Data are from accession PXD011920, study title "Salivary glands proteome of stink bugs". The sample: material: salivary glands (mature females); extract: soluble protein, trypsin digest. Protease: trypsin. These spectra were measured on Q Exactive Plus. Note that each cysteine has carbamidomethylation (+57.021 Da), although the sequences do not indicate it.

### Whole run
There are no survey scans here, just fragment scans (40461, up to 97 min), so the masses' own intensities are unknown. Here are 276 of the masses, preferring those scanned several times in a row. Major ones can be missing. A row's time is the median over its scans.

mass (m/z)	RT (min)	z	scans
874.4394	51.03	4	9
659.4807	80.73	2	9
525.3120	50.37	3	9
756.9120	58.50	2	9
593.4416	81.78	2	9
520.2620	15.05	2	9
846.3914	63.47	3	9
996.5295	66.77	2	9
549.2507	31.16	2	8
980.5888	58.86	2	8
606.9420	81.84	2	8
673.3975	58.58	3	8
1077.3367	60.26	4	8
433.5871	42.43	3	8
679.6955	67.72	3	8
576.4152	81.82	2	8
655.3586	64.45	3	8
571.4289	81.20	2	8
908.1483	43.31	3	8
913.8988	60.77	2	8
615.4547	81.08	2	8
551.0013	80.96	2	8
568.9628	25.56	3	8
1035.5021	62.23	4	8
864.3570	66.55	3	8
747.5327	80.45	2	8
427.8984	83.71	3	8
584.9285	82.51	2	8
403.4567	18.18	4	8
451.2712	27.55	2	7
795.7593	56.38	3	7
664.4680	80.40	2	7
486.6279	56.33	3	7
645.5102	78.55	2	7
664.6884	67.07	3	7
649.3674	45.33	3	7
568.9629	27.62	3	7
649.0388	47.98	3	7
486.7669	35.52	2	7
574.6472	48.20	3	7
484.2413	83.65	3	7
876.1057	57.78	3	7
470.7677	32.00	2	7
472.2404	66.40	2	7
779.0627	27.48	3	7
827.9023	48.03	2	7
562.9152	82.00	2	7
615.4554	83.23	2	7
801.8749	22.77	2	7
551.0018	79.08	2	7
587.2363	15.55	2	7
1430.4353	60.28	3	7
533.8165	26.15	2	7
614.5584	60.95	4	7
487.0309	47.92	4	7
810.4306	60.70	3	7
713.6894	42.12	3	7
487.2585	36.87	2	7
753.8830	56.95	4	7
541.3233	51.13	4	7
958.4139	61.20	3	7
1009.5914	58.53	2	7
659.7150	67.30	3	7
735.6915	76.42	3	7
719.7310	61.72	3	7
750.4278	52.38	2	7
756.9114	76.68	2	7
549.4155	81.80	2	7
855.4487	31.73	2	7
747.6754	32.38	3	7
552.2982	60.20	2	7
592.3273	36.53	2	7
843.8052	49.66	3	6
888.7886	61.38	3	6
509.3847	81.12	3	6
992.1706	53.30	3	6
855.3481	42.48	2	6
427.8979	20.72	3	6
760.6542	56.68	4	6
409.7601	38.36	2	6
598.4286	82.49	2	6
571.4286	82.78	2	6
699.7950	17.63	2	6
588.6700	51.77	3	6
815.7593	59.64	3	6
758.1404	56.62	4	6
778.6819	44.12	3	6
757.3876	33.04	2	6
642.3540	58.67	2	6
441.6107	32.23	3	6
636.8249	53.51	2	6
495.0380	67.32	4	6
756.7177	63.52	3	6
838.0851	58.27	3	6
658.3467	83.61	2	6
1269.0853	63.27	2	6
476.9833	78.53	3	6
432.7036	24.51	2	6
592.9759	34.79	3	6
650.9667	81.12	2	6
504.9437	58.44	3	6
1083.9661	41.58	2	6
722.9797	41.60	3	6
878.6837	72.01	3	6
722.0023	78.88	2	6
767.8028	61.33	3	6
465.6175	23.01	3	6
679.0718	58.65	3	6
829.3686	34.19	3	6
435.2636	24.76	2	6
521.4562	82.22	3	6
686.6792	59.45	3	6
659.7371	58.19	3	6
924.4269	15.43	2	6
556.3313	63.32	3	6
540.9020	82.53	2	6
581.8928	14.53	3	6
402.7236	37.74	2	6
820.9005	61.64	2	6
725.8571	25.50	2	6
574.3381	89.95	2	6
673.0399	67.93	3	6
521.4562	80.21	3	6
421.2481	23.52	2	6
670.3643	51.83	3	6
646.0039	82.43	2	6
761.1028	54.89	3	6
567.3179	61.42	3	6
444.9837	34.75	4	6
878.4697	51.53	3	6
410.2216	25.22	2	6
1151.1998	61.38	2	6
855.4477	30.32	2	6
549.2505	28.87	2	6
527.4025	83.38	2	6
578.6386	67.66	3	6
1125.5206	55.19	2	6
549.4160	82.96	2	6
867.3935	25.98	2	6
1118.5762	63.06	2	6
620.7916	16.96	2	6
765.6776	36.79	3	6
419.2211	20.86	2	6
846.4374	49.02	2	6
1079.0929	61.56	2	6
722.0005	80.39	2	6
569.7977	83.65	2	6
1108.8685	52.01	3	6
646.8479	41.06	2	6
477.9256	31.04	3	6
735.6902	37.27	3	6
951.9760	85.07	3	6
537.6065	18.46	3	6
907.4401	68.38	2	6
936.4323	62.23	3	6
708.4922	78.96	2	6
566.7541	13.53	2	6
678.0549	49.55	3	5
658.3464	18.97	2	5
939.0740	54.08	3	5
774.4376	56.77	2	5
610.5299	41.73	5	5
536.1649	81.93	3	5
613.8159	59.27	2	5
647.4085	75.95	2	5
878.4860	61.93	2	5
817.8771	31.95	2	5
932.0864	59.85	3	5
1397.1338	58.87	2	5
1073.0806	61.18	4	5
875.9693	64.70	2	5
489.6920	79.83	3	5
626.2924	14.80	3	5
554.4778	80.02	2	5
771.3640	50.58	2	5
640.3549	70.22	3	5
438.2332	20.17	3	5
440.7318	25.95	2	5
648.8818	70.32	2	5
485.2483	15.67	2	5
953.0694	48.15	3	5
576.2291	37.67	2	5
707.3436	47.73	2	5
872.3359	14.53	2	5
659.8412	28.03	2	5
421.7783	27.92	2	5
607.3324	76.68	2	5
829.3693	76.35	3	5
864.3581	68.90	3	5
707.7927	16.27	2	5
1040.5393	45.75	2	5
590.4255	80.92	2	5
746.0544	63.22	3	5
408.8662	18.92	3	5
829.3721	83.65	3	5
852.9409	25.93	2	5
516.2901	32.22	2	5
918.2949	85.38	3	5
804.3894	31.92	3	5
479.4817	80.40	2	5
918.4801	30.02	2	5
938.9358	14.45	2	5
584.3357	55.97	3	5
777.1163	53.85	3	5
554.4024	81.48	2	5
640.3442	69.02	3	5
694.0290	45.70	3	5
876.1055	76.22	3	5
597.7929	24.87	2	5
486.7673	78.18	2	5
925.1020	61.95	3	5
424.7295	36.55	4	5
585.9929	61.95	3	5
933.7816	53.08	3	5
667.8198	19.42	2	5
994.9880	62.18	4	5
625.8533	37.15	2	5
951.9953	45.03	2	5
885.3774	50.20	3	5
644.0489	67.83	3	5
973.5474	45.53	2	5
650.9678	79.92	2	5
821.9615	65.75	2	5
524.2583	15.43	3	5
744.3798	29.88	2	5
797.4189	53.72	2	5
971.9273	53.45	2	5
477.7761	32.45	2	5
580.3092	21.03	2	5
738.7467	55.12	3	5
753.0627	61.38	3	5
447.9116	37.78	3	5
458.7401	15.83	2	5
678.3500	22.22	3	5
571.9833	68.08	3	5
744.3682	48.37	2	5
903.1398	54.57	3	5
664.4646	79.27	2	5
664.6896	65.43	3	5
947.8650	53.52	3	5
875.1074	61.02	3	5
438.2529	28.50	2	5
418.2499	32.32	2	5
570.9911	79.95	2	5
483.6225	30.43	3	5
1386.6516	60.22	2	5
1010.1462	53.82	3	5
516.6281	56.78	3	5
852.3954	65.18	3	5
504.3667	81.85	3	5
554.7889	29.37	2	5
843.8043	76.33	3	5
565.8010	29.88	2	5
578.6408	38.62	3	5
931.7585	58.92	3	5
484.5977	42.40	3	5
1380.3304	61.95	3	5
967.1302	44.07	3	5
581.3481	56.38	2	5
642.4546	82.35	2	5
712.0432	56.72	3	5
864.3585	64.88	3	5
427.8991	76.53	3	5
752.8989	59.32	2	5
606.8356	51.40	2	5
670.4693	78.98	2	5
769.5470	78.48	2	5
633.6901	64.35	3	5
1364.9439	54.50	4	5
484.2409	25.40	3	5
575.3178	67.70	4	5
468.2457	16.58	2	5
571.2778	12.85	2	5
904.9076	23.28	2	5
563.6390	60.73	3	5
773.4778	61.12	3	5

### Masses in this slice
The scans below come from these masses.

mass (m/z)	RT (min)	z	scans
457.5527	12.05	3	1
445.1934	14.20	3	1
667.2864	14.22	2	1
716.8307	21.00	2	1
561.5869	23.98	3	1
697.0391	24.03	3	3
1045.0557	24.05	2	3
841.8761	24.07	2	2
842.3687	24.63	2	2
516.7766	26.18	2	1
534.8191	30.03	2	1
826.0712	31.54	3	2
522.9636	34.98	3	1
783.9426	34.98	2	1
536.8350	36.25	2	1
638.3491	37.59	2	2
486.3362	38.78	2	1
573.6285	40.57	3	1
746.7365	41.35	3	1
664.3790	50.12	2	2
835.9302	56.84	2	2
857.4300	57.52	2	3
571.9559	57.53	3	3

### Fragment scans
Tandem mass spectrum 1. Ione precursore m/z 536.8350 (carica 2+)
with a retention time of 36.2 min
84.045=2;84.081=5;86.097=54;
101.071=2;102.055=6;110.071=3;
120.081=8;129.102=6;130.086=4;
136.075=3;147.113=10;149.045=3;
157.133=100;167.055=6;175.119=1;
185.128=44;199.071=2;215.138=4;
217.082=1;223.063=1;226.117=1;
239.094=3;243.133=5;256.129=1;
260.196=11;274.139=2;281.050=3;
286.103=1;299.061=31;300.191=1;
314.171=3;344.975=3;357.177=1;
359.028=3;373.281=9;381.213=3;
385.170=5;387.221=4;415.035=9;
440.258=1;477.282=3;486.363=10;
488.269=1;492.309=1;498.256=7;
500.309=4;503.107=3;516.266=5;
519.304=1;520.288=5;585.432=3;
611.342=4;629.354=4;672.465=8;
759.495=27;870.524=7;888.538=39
Proposed sequence: ALESSVLILK
ID confidence: 0.99
Close rivals: none found
Interpreted peaks:
147.113: y1
260.196: y2
373.281: y3
486.363: y4
585.432: y5
672.465: y6
759.495: y7
888.538: y8
185.128: b2
314.171: b3
129.102: y1-H2O
130.086: y1-NH3
870.524: y8-H2O
492.309: y9-H2O++
157.133: a2
199.071: internal ES-H2O
215.138: internal LE-CO
217.082: internal ES
243.133: internal LE
256.129: internal SSV-H2O
274.139: internal SSV
300.191: internal SVL
387.221: internal SSVL
84.045: immonium E-H2O
84.081: immonium K-NH3
86.097: immonium L/I
102.055: immonium E

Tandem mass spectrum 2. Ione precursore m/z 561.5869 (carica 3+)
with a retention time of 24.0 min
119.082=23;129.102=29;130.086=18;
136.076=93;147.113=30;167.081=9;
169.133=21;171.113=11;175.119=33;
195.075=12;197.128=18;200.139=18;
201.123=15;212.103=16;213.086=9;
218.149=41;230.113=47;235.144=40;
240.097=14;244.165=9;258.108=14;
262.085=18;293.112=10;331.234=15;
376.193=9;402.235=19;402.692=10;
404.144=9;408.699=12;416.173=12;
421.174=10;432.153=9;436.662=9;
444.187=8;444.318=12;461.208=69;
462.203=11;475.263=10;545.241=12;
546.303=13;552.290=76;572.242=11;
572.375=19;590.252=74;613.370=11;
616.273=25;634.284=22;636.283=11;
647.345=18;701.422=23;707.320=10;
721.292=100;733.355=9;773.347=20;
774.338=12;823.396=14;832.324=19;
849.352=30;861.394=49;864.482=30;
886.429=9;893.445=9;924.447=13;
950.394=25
Proposed sequence: TCTSIAVTQMEGNDR
ID confidence: 0.99
Close rivals: none found
Interpreted peaks:
175.119: y1
461.208: y4
590.252: y5
721.292: y6
849.352: y7
950.394: y8
262.085: b2
634.284: b6
733.355: b7
444.187: y4-NH3
572.242: y5-H2O
832.324: y7-NH3
416.173: y7-H2O++
432.153: b4-H2O
545.241: b5-H2O
616.273: b6-H2O
462.203: internal CTSI
Probable co-eluting peptide: QEYEQLIAK (2+), giving y1 147.113, y2 218.149, b2 258.108, y3 331.234, b3 421.174, y4 444.318, y5 572.375, y6 701.422, y7 864.482

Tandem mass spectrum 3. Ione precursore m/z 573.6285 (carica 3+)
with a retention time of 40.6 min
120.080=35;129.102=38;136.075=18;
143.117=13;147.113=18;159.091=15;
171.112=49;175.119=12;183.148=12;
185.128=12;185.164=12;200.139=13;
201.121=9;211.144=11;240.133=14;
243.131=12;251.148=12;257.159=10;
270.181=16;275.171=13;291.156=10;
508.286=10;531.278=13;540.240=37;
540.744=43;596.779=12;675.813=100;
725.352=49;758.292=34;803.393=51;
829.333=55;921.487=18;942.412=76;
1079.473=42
Proposed sequence: LGVVTGLHLAEMCYR
ID confidence: 0.99
Close rivals: none found
Interpreted peaks:
175.119: y1
758.292: y5
829.333: y6
942.412: y7
1079.473: y8
540.240: y8++
596.779: y9++
675.813: y11++
725.352: y12++
803.393: y14++
171.112: b2
270.181: b3
143.117: a2
185.128: internal LA
201.121: internal VT
251.148: internal LH
136.075: immonium Y
540.744: y8++ M+1

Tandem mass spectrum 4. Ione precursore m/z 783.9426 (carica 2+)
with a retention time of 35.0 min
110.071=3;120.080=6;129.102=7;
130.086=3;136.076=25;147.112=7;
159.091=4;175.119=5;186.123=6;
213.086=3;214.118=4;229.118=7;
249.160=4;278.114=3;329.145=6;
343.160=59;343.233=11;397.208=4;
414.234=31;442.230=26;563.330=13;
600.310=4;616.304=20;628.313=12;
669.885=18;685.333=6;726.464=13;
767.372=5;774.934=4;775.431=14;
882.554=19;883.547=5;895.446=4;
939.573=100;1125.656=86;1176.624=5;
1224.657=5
Proposed sequence: LDNVWGVGGGLRPVK
ID confidence: 0.99
Close rivals: none found
Interpreted peaks:
147.112: y1
343.233: y3
726.464: y7
882.554: y9
939.573: y10
1125.656: y11
563.330: y11++
669.885: y13++
229.118: b2
343.160: b3
442.230: b4
628.313: b5
685.333: b6
1224.657: b12
129.102: y1-H2O
130.086: y1-NH3
767.372: b7-NH3
414.234: a4
600.310: a5
774.934: prec-H2O++
775.431: prec-NH3++
186.123: internal NV-CO
214.118: internal NV
329.145: internal DNV
159.091: immonium W

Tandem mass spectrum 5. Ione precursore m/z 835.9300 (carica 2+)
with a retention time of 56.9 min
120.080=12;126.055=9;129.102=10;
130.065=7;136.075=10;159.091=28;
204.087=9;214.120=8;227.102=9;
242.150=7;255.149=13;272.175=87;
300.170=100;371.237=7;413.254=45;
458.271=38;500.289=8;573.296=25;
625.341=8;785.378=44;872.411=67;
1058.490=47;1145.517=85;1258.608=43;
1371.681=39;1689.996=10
Proposed sequence: WLLLSWSPDDSPVR
ID confidence: 0.98
Close rivals: none found
Interpreted peaks:
371.237: y3
458.271: y4
573.296: y5
785.378: y7
872.411: y8
1058.490: y9
1145.517: y10
1258.608: y11
1371.681: y12
300.170: b2
413.254: b3
272.175: a2
500.289: internal LLSW
159.091: immonium W

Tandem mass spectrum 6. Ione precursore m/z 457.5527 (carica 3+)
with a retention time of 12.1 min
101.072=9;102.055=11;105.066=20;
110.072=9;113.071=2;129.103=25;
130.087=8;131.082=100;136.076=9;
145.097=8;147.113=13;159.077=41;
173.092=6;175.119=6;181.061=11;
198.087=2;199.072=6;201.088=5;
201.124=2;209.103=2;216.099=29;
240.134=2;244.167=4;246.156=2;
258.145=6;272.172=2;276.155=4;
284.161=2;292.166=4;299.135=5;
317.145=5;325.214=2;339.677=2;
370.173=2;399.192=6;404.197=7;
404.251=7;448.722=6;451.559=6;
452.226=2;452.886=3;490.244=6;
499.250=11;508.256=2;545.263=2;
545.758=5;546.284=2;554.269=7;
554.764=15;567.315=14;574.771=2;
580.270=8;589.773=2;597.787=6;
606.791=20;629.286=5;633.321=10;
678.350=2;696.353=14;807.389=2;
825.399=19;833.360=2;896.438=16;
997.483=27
Proposed sequence: SASQTAEEYKEK
ID confidence: 0.99
Close rivals: none found
Interpreted peaks:
147.113: y1
276.155: y2
404.251: y3
567.315: y4
284.161: y4++
696.353: y5
825.399: y6
896.438: y7
448.722: y7++
997.483: y8
499.250: y8++
606.791: y10++
159.077: b2
129.103: y1-H2O
130.087: y1-NH3
258.145: y2-H2O
678.350: y5-H2O
339.677: y5-H2O++
807.389: y6-H2O
404.197: y6-H2O++
490.244: y8-H2O++
554.269: y9-H2O++
554.764: y9-NH3++
597.787: y10-H2O++
131.082: a2
145.097: internal TA-CO
173.092: internal TA
198.087: internal SQ-H2O
201.088: internal AE
216.099: internal SQ
292.166: internal YK
299.135: internal SQT-H2O
317.145: internal SQT
101.072: immonium Q
102.055: immonium E
136.076: immonium Y

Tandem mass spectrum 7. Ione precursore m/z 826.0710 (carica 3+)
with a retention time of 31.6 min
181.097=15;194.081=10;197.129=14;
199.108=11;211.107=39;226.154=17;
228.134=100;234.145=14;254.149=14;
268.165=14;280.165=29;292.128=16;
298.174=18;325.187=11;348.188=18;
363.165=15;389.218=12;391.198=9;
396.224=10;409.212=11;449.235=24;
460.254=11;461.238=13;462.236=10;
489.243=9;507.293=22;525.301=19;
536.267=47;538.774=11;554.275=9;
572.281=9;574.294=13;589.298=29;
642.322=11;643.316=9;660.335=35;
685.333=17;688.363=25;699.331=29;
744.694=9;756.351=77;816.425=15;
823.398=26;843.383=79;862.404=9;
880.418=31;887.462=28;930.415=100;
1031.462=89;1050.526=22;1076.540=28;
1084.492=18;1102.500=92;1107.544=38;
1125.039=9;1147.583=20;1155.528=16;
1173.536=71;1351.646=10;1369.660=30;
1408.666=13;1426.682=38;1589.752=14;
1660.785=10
Proposed sequence: none found

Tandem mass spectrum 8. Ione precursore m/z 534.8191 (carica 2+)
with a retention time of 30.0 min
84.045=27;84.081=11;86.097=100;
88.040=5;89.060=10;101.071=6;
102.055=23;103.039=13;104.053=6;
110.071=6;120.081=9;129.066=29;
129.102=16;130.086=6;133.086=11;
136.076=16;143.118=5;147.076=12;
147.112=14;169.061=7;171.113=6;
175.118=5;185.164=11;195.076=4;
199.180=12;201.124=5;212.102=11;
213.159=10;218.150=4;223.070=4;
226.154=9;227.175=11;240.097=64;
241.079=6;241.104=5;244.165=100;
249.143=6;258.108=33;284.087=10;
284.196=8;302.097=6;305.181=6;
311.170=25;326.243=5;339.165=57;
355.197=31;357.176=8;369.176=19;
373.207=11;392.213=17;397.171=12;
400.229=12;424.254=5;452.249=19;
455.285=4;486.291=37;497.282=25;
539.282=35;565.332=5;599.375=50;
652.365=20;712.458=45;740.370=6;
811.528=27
Proposed sequence: EQVLIIEPK
ID confidence: 0.99
Close rivals: none found
Interpreted peaks:
147.112: y1
244.165: y2
373.207: y3
486.291: y4
599.375: y5
712.458: y6
811.528: y7
258.108: b2
357.176: b3
129.102: y1-H2O
130.086: y1-NH3
226.154: y2-H2O
355.197: y3-H2O
240.097: b2-H2O
241.079: b2-NH3
339.165: b3-H2O
452.249: b4-H2O
565.332: b5-H2O
102.055: a1
185.164: internal VL-CO
199.180: internal LI-CO
213.159: internal VL
227.175: internal LI
326.243: internal VLI
84.045: immonium E-H2O
84.081: immonium K-NH3
86.097: immonium L/I
101.071: immonium Q
Probable co-eluting peptide: EGDLLFSSAK (2+), giving y2 218.150, b3 302.097, y3 305.181, y4 392.213, y5 539.282, y6 652.365

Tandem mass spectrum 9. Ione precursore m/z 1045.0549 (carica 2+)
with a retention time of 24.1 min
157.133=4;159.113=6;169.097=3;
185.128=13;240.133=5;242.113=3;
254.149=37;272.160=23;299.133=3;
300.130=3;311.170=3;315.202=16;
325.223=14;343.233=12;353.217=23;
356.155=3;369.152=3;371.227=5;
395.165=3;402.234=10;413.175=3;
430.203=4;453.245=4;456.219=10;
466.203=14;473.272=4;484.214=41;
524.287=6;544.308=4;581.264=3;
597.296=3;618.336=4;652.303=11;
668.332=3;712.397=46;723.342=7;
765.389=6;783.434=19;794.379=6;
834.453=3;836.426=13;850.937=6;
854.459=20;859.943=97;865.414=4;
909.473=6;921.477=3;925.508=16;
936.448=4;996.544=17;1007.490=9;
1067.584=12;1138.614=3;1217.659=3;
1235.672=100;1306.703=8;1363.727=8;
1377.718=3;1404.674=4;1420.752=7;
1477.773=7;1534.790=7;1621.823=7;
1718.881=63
Proposed sequence: LASVPSGGGGAPAAAAAAPAAASPAK
ID confidence: 0.99
Close rivals: none found
Interpreted peaks:
315.202: y3
402.234: y4
473.272: y5
544.308: y6
712.397: y8
783.434: y9
925.508: y11
996.544: y12
1067.584: y13
1138.614: y14
1235.672: y15
618.336: y15++
1306.703: y16
1363.727: y17
1420.752: y18
1477.773: y19
1534.790: y20
1621.823: y21
1718.881: y22
859.943: y22++
909.473: y23++
185.128: b2
272.160: b3
371.227: b4
1377.718: b18
1217.659: y15-H2O
850.937: y22-H2O++
254.149: b3-H2O
353.217: b4-H2O
765.389: b10-H2O
836.426: b11-H2O
157.133: a2
343.233: a4
169.097: internal AP
240.133: internal APA
242.113: internal PSG
299.133: internal PSGG
311.170: internal APAA
356.155: internal PSGGG
413.175: internal PSGGGG
453.245: internal PAAAAA

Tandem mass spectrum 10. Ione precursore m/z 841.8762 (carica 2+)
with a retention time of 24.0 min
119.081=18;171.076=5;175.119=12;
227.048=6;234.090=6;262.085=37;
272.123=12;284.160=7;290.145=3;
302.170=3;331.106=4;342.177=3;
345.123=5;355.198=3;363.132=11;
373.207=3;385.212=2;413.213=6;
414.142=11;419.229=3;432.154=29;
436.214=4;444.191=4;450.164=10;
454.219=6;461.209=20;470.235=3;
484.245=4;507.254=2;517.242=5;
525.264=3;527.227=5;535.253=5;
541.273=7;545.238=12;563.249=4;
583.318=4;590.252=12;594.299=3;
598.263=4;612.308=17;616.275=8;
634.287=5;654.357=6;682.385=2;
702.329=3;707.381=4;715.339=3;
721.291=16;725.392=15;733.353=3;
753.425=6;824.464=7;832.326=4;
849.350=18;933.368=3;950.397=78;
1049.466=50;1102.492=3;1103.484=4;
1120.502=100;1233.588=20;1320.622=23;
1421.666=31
Same neutral mass as scan 2, in a different charge state and at about the same time. Recurring here: scan 2's b6, b7, y1, y4, y5, y6, y7 and y8.
Proposed sequence: TCTSIAVTQMEGNDR
ID confidence: 0.99
Close rivals: none found
Interpreted peaks:
175.119: y1
290.145: y2
461.209: y4
590.252: y5
721.291: y6
849.350: y7
950.397: y8
1049.466: y9
1120.502: y10
1233.588: y11
1320.622: y12
1421.666: y13
262.085: b2
363.132: b3
450.164: b4
563.249: b5
634.287: b6
733.353: b7
832.326: y7-NH3
933.368: y8-NH3
1102.492: y10-H2O
1103.484: y10-NH3
702.329: y13-H2O++
345.123: b3-H2O
432.154: b4-H2O
545.238: b5-H2O
616.275: b6-H2O
715.339: b7-H2O
234.090: a2
535.253: a5
284.160: internal TSI-H2O
302.170: internal TSI
373.207: internal TSIA

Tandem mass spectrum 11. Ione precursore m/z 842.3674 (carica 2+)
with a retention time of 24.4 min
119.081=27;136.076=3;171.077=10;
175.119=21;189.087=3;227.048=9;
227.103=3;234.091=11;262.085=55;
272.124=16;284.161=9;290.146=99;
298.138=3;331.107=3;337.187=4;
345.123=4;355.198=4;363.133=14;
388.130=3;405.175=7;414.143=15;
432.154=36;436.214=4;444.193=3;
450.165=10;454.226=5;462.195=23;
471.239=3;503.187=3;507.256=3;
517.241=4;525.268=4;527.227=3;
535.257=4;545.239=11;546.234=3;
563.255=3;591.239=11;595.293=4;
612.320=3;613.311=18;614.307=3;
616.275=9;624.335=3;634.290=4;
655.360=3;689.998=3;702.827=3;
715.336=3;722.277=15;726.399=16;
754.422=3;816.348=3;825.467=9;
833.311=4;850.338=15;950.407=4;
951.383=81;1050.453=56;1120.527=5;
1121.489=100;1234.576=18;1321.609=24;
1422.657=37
Relative to scan 2, the neutral mass is about 0.98 Da heavier. Recurring here: that scan's b2, b6 and y1. Shifted by that mass: scan 2's y4 to 462.195, y5 to 591.239, y6 to 722.277, y7 to 850.338, y8 to 951.383.
Proposed sequence: TCTSIAVTQMEGN[+0.9840]DR
ID confidence: 0.99
Close rivals: none found
Interpreted peaks:
175.119: y1
290.146: y2
405.175: y3
462.195: y4
591.239: y5
722.277: y6
850.338: y7
951.383: y8
1050.453: y9
1121.489: y10
1234.576: y11
1321.609: y12
1422.657: y13
262.085: b2
363.133: b3
450.165: b4
563.255: b5
634.290: b6
833.311: y7-NH3
702.827: y13-H2O++
345.123: b3-H2O
432.154: b4-H2O
545.239: b5-H2O
616.275: b6-H2O
234.091: a2
535.257: a5
171.077: internal TS-H2O
189.087: internal TS

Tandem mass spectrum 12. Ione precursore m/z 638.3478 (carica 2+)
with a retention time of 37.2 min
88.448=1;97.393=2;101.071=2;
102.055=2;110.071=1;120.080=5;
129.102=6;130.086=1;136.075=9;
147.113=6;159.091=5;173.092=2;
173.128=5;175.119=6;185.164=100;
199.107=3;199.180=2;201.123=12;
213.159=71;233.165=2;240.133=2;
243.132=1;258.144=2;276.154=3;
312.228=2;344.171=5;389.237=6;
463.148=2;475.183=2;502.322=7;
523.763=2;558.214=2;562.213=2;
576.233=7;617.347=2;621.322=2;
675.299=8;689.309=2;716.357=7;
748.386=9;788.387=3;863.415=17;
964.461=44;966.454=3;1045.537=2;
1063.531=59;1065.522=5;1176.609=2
Proposed sequence: VIVTDMDLIEK
ID confidence: 0.99
Close rivals: none found
Interpreted peaks:
147.113: y1
276.154: y2
389.237: y3
502.322: y4
617.347: y5
748.386: y6
863.415: y7
964.461: y8
1063.531: y9
1176.609: y10
213.159: b2
312.228: b3
129.102: y1-H2O
130.086: y1-NH3
258.144: y2-H2O
185.164: a2
173.128: internal VT-CO
201.123: internal VT
243.132: internal IE
463.148: internal TDMD
475.183: internal DMDL
102.055: immonium E

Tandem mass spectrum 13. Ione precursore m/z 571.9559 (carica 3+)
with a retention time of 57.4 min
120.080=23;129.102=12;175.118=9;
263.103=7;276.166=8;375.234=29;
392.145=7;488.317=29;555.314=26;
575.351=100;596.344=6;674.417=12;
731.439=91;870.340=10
Proposed sequence: FDEFMEALGVSLVTR
ID confidence: 0.99
Close rivals: none found
Interpreted peaks:
175.118: y1
276.166: y2
375.234: y3
488.317: y4
575.351: y5
674.417: y6
731.439: y7
263.103: b2
392.145: b3
870.340: b7
120.080: immonium F

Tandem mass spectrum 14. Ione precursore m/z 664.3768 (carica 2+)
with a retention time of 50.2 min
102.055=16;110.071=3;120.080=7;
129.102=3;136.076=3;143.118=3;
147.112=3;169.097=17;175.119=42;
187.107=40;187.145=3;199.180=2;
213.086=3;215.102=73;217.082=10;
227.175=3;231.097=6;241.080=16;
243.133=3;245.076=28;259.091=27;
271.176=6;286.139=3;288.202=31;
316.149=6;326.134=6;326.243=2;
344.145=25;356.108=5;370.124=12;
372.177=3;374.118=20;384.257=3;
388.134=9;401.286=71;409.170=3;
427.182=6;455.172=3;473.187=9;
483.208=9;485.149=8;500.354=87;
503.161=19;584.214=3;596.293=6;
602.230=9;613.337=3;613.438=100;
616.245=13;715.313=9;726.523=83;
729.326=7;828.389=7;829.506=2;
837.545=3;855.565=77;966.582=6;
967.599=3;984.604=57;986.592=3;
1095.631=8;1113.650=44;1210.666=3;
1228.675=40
Proposed sequence: VDEEELLVLIR
ID confidence: 0.99
Close rivals: none found
Interpreted peaks:
175.119: y1
288.202: y2
401.286: y3
500.354: y4
613.438: y5
726.523: y6
855.565: y7
984.604: y8
1113.650: y9
1228.675: y10
215.102: b2
344.145: b3
473.187: b4
602.230: b5
715.313: b6
828.389: b7
271.176: y2-NH3
384.257: y3-NH3
1095.631: y9-H2O
1210.666: y10-H2O
326.134: b3-H2O
455.172: b4-H2O
584.214: b5-H2O
187.107: a2
316.149: a3
199.180: internal LL-CO
217.082: internal DE-CO
227.175: internal LL
231.097: internal EE-CO
241.080: internal EE-H2O
243.133: internal EL
245.076: internal DE
259.091: internal EE
326.243: internal LLV
356.108: internal DEE-H2O
370.124: internal EEE-H2O
372.177: internal EEL
374.118: internal DEE
388.134: internal EEE
503.161: internal DEEE
102.055: immonium E

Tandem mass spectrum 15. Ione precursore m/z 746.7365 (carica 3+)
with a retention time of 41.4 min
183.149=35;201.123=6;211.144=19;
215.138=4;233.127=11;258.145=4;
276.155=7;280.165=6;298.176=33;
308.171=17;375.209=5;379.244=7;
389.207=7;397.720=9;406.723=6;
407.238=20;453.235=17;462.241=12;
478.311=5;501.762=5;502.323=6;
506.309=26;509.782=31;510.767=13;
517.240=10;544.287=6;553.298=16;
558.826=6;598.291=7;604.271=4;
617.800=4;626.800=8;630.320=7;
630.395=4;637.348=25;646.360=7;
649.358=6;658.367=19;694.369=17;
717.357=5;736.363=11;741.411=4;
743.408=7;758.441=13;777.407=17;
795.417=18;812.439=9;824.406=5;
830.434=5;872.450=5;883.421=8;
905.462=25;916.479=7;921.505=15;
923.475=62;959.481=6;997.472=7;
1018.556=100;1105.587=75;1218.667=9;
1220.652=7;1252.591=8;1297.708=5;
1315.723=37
Proposed sequence: LGHVVMGTQPLSPYQQLLEK
ID confidence: 0.99
Close rivals: none found
Interpreted peaks:
276.155: y2
502.323: y4
758.441: y6
921.505: y7
1018.556: y8
509.782: y8++
1105.587: y9
553.298: y9++
1218.667: y10
1315.723: y11
658.367: y11++
916.479: y16++
308.171: b3
407.238: b4
506.309: b5
637.348: b6
694.369: b7
795.417: b8
923.475: b9
462.241: b9++
510.767: b10++
1220.652: b12
258.145: y2-H2O
741.411: y6-NH3
544.287: y9-H2O++
1297.708: y11-H2O
649.358: y11-H2O++
777.407: b8-H2O
389.207: b8-H2O++
905.462: b9-H2O
453.235: b9-H2O++
501.762: b10-H2O++
379.244: a4
478.311: a5
183.149: internal PL-CO
201.123: internal LS
211.144: internal PL
280.165: internal PLS-H2O
298.176: internal PLS
517.240: internal PYQQ
630.320: internal PYQQL
743.408: internal PYQQLL

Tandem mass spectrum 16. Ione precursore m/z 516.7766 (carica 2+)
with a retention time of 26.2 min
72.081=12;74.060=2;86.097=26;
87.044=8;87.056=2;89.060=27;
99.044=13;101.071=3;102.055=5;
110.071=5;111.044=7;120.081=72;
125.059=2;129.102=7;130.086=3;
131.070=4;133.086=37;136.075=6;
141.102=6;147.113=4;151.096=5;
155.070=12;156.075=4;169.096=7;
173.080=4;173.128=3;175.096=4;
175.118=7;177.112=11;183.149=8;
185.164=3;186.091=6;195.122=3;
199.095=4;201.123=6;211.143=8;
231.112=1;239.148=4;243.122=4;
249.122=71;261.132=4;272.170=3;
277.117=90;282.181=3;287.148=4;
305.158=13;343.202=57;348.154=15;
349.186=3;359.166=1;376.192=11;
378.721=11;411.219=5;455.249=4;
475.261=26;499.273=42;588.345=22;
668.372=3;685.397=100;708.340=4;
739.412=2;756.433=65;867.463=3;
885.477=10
Proposed sequence: FEAPLVNSR
ID confidence: 0.99
Close rivals: none found
Interpreted peaks:
175.118: y1
376.192: y3
475.261: y4
588.345: y5
685.397: y6
343.202: y6++
756.433: y7
378.721: y7++
885.477: y8
277.117: b2
348.154: b3
359.166: y3-NH3
668.372: y6-NH3
739.412: y7-NH3
867.463: y8-H2O
249.122: a2
141.102: internal AP-CO
169.096: internal AP
183.149: internal PL-CO
211.143: internal PL
282.181: internal APL
72.081: immonium V
86.097: immonium L/I
87.056: immonium N
102.055: immonium E
120.081: immonium F

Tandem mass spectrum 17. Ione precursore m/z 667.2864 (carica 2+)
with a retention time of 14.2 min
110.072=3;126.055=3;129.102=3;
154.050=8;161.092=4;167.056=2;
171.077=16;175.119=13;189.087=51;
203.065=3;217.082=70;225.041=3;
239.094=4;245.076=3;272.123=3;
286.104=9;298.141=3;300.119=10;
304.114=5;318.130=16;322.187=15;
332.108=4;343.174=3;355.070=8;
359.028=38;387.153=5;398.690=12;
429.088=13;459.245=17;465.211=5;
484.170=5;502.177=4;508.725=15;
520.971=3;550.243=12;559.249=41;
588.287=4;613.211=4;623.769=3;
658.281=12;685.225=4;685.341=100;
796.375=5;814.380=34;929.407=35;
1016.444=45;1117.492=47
Proposed sequence: SETSDEPEHFR
ID confidence: 0.99
Close rivals: none found
Interpreted peaks:
175.119: y1
322.187: y2
459.245: y3
588.287: y4
685.341: y5
343.174: y5++
814.380: y6
929.407: y7
465.211: y7++
1016.444: y8
508.725: y8++
1117.492: y9
559.249: y9++
623.769: y10++
217.082: b2
318.130: b3
796.375: y6-H2O
398.690: y6-H2O++
550.243: y9-H2O++
300.119: b3-H2O
387.153: b4-H2O
502.177: b5-H2O
189.087: a2
658.281: prec-H2O++
203.065: internal SD
245.076: internal DE
286.104: internal TSD-H2O
304.114: internal TSD
332.108: internal SDE
110.072: immonium H

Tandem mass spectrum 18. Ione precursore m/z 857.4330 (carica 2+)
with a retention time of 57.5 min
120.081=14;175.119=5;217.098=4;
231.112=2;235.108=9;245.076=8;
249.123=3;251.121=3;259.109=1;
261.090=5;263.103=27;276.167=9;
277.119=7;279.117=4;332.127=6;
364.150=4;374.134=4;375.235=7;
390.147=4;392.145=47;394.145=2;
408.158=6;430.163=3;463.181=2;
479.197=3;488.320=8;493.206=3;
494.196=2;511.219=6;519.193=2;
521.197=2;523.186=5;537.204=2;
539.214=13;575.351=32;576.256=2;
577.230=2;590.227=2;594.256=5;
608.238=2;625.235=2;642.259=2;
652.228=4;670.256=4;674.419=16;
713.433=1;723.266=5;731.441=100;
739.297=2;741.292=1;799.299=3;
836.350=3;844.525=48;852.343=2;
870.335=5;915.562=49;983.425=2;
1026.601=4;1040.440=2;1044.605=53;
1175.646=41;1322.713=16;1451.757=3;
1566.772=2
Same neutral mass as scan 13, at another charge and at about the same time. Shared peaks include scan 13's b7, y1, y2, y3, y4, y5, y6 and y7.
Proposed sequence: FDEFMEALGVSLVTR
ID confidence: 0.99
Close rivals: none found
Interpreted peaks:
175.119: y1
276.167: y2
375.235: y3
488.320: y4
575.351: y5
674.419: y6
731.441: y7
844.525: y8
915.562: y9
1044.605: y10
1175.646: y11
1322.713: y12
1451.757: y13
1566.772: y14
263.103: b2
392.145: b3
539.214: b4
670.256: b5
799.299: b6
870.335: b7
983.425: b8
1040.440: b9
713.433: y7-H2O
1026.601: y10-H2O
374.134: b3-H2O
235.108: a2
364.150: a3
511.219: a4
642.259: a5
245.076: internal DE
249.123: internal EF-CO
251.121: internal FM-CO
259.109: internal EF-H2O
261.090: internal ME
277.119: internal EF
279.117: internal FM
332.127: internal MEA
390.147: internal EFM-H2O
408.158: internal EFM
479.197: internal FMEA
523.186: internal DEFM
537.204: internal EFME
120.081: immonium F

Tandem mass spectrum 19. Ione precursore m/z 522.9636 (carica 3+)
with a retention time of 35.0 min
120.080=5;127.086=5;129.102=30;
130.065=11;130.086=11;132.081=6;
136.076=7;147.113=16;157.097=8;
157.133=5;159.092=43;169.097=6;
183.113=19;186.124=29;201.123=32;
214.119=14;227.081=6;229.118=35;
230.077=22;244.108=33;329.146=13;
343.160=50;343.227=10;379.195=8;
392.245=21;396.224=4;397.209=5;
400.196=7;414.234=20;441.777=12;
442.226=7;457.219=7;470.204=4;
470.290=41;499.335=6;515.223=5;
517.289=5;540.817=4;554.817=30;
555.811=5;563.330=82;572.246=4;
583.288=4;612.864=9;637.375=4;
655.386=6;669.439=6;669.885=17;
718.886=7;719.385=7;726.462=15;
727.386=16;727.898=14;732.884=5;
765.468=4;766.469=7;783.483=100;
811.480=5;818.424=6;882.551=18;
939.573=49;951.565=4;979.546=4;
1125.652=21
Same neutral mass as scan 4, at another charge and at about the same time. Shared peaks include that scan's b4, y1, y7, y9, y10, y11, y11++ and y13++.
Proposed sequence: LDNVWGVGGGLRPVK
ID confidence: 0.99
Close rivals: none found
Interpreted peaks:
147.113: y1
499.335: y4
669.439: y6
726.462: y7
783.483: y8
392.245: y8++
882.551: y9
441.777: y9++
939.573: y10
470.290: y10++
1125.652: y11
563.330: y11++
612.864: y12++
669.885: y13++
229.118: b2
343.160: b3
442.226: b4
129.102: y1-H2O
130.086: y1-NH3
554.817: y11-NH3++
718.886: y14-NH3++
201.123: a2
414.234: a4
517.289: prec-NH3+++
157.097: internal GV
186.124: internal NV-CO
214.119: internal NV
230.077: internal DN
244.108: internal WG
329.146: internal DNV
400.196: internal NVW
457.219: internal NVWG
515.223: internal DNVW
159.092: immonium W
719.385: y14-NH3++ M+1

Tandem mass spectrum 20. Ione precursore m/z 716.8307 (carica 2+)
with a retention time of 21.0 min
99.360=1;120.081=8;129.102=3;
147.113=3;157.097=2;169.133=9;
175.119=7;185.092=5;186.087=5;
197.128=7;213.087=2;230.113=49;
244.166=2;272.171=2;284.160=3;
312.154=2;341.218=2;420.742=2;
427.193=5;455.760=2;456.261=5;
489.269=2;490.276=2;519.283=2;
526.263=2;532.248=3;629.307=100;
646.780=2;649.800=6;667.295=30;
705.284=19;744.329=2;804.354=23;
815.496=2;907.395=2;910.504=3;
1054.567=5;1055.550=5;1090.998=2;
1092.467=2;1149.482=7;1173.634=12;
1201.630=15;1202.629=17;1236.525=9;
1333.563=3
Proposed sequence: VPSGGQYDPPMER
ID confidence: 0.99
Close rivals: none found
Interpreted peaks:
175.119: y1
532.248: y4
629.307: y5
744.329: y6
907.395: y7
1092.467: y9
1149.482: y10
1236.525: y11
1333.563: y12
667.295: y12++
197.128: b2
284.160: b3
526.263: b6
804.354: b8
169.133: a2
157.097: internal PS-CO
185.092: internal PS
186.087: internal GQ
213.087: internal DP
427.193: internal PSGGQ

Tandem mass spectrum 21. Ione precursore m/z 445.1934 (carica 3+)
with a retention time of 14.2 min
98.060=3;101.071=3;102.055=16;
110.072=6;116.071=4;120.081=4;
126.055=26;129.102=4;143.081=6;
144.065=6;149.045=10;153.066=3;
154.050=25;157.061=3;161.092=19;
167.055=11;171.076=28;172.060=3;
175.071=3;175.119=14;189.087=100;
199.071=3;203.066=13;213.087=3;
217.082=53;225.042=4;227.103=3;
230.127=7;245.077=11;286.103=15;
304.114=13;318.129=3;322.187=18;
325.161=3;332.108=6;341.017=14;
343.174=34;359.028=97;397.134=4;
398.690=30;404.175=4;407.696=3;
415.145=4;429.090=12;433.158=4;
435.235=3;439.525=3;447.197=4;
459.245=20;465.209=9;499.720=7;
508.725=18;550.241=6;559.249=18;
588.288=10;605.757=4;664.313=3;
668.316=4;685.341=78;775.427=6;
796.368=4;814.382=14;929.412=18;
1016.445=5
The same neutral mass as scan 17, in a different charge state and at about the same time. Shared peaks include that scan's y5, y5++, y6, y7, y7++, y8, y8++ and y9++.
Proposed sequence: SETSDEPEHFR
ID confidence: 0.99
Close rivals: none found
Interpreted peaks:
175.119: y1
322.187: y2
459.245: y3
230.127: y3++
588.288: y4
685.341: y5
343.174: y5++
814.382: y6
407.696: y6++
929.412: y7
465.209: y7++
1016.445: y8
508.725: y8++
559.249: y9++
217.082: b2
318.129: b3
668.316: y5-NH3
796.368: y6-H2O
398.690: y6-H2O++
499.720: y8-H2O++
550.241: y9-H2O++
199.071: b2-H2O
189.087: a2
175.071: internal SD-CO
203.066: internal SD
227.103: internal EP
245.077: internal DE
286.103: internal TSD-H2O
304.114: internal TSD
332.108: internal SDE
433.158: internal ETSD
102.055: immonium E
110.072: immonium H
120.081: immonium F

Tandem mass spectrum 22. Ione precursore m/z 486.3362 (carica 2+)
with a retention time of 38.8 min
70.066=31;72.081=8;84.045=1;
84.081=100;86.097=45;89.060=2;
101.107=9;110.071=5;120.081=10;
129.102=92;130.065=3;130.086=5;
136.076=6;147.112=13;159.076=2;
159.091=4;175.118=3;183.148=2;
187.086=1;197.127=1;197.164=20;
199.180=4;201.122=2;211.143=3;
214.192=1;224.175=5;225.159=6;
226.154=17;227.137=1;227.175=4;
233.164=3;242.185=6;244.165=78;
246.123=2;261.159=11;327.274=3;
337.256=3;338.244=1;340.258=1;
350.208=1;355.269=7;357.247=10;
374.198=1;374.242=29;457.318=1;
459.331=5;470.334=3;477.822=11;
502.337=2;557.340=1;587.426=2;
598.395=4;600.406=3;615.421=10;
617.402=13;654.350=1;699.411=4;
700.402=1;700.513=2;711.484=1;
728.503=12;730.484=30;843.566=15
Proposed sequence: KILIFLPK
ID confidence: 0.95
Close rivals: none found
Interpreted peaks:
147.112: y1
244.165: y2
357.247: y3
617.402: y5
730.484: y6
843.566: y7
242.185: b2
355.269: b3
615.421: b5
728.503: b6
129.102: y1-H2O
130.086: y1-NH3
226.154: y2-H2O
227.137: y2-NH3
224.175: b2-H2O
225.159: b2-NH3
337.256: b3-H2O
338.244: b3-NH3
598.395: b5-NH3
711.484: b6-NH3
101.107: a1
214.192: a2
327.274: a3
587.426: a5
700.513: a6
477.822: prec-NH3++
183.148: internal LP-CO
199.180: internal IL-CO
211.143: internal LP
227.175: internal IL
233.164: internal IF-CO
261.159: internal IF
340.258: internal ILI
374.242: internal LIF
70.066: immonium P
84.081: immonium K-NH3
86.097: immonium L/I
120.081: immonium F

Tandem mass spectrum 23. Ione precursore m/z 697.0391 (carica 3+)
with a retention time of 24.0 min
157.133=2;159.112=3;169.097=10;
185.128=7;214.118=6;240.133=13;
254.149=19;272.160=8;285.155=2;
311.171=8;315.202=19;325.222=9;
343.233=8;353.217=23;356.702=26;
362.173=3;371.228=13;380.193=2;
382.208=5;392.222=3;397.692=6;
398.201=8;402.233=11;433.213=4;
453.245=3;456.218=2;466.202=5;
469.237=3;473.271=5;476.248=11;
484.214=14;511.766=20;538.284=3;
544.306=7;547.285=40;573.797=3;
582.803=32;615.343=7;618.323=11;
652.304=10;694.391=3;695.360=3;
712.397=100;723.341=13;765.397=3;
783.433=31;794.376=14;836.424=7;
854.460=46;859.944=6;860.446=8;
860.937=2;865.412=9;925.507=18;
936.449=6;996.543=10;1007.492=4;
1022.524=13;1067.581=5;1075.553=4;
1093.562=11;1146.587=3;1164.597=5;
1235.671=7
Same neutral mass as scan 9, in a different charge state and at about the same time. Recurring here: that scan's y6, y8, y9, y11, y12, y13, y15 and y22++.
Proposed sequence: LASVPSGGGGAPAAAAAAPAAASPAK
ID confidence: 0.99
Close rivals: none found
Interpreted peaks:
315.202: y3
402.233: y4
473.271: y5
544.306: y6
615.343: y7
712.397: y8
356.702: y8++
783.433: y9
392.222: y9++
925.507: y11
996.543: y12
1067.581: y13
1235.671: y15
859.944: y22++
185.128: b2
272.160: b3
371.228: b4
1022.524: b13
1093.562: b14
1164.597: b15
694.391: y8-H2O
254.149: b3-H2O
353.217: b4-H2O
836.424: b11-H2O
1075.553: b14-H2O
1146.587: b15-H2O
157.133: a2
343.233: a4
169.097: internal AP
214.118: internal AAA
240.133: internal APA
285.155: internal AAAA
311.171: internal APAA
382.208: internal PAAAA
398.201: internal PAAAS
453.245: internal PAAAAA
860.446: y22++ M+1

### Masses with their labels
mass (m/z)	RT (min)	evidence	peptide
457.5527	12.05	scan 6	SASQTAEEYKEK
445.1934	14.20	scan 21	SETSDEPEHFR
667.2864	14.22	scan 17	SETSDEPEHFR
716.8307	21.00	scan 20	VPSGGQYDPPMER
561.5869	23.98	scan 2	TCTSIAVTQMEGNDR
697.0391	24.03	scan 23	LASVPSGGGGAPAAAAAAPAAASPAK
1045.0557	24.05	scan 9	LASVPSGGGGAPAAAAAAPAAASPAK
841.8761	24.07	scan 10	TCTSIAVTQMEGNDR
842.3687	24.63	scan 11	TCTSIAVTQMEGN[+0.9840]DR
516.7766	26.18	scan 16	FEAPLVNSR
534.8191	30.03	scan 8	EQVLIIEPK
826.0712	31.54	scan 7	unassigned
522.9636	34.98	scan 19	LDNVWGVGGGLRPVK
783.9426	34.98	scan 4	LDNVWGVGGGLRPVK
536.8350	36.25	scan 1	ALESSVLILK
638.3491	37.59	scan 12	VIVTDMDLIEK
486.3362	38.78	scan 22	KILIFLPK
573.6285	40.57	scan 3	LGVVTGLHLAEMCYR
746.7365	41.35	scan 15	LGHVVMGTQPLSPYQQLLEK
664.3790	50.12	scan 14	VDEEELLVLIR
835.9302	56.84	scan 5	WLLLSWSPDDSPVR
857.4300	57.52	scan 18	FDEFMEALGVSLVTR
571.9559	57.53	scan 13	FDEFMEALGVSLVTR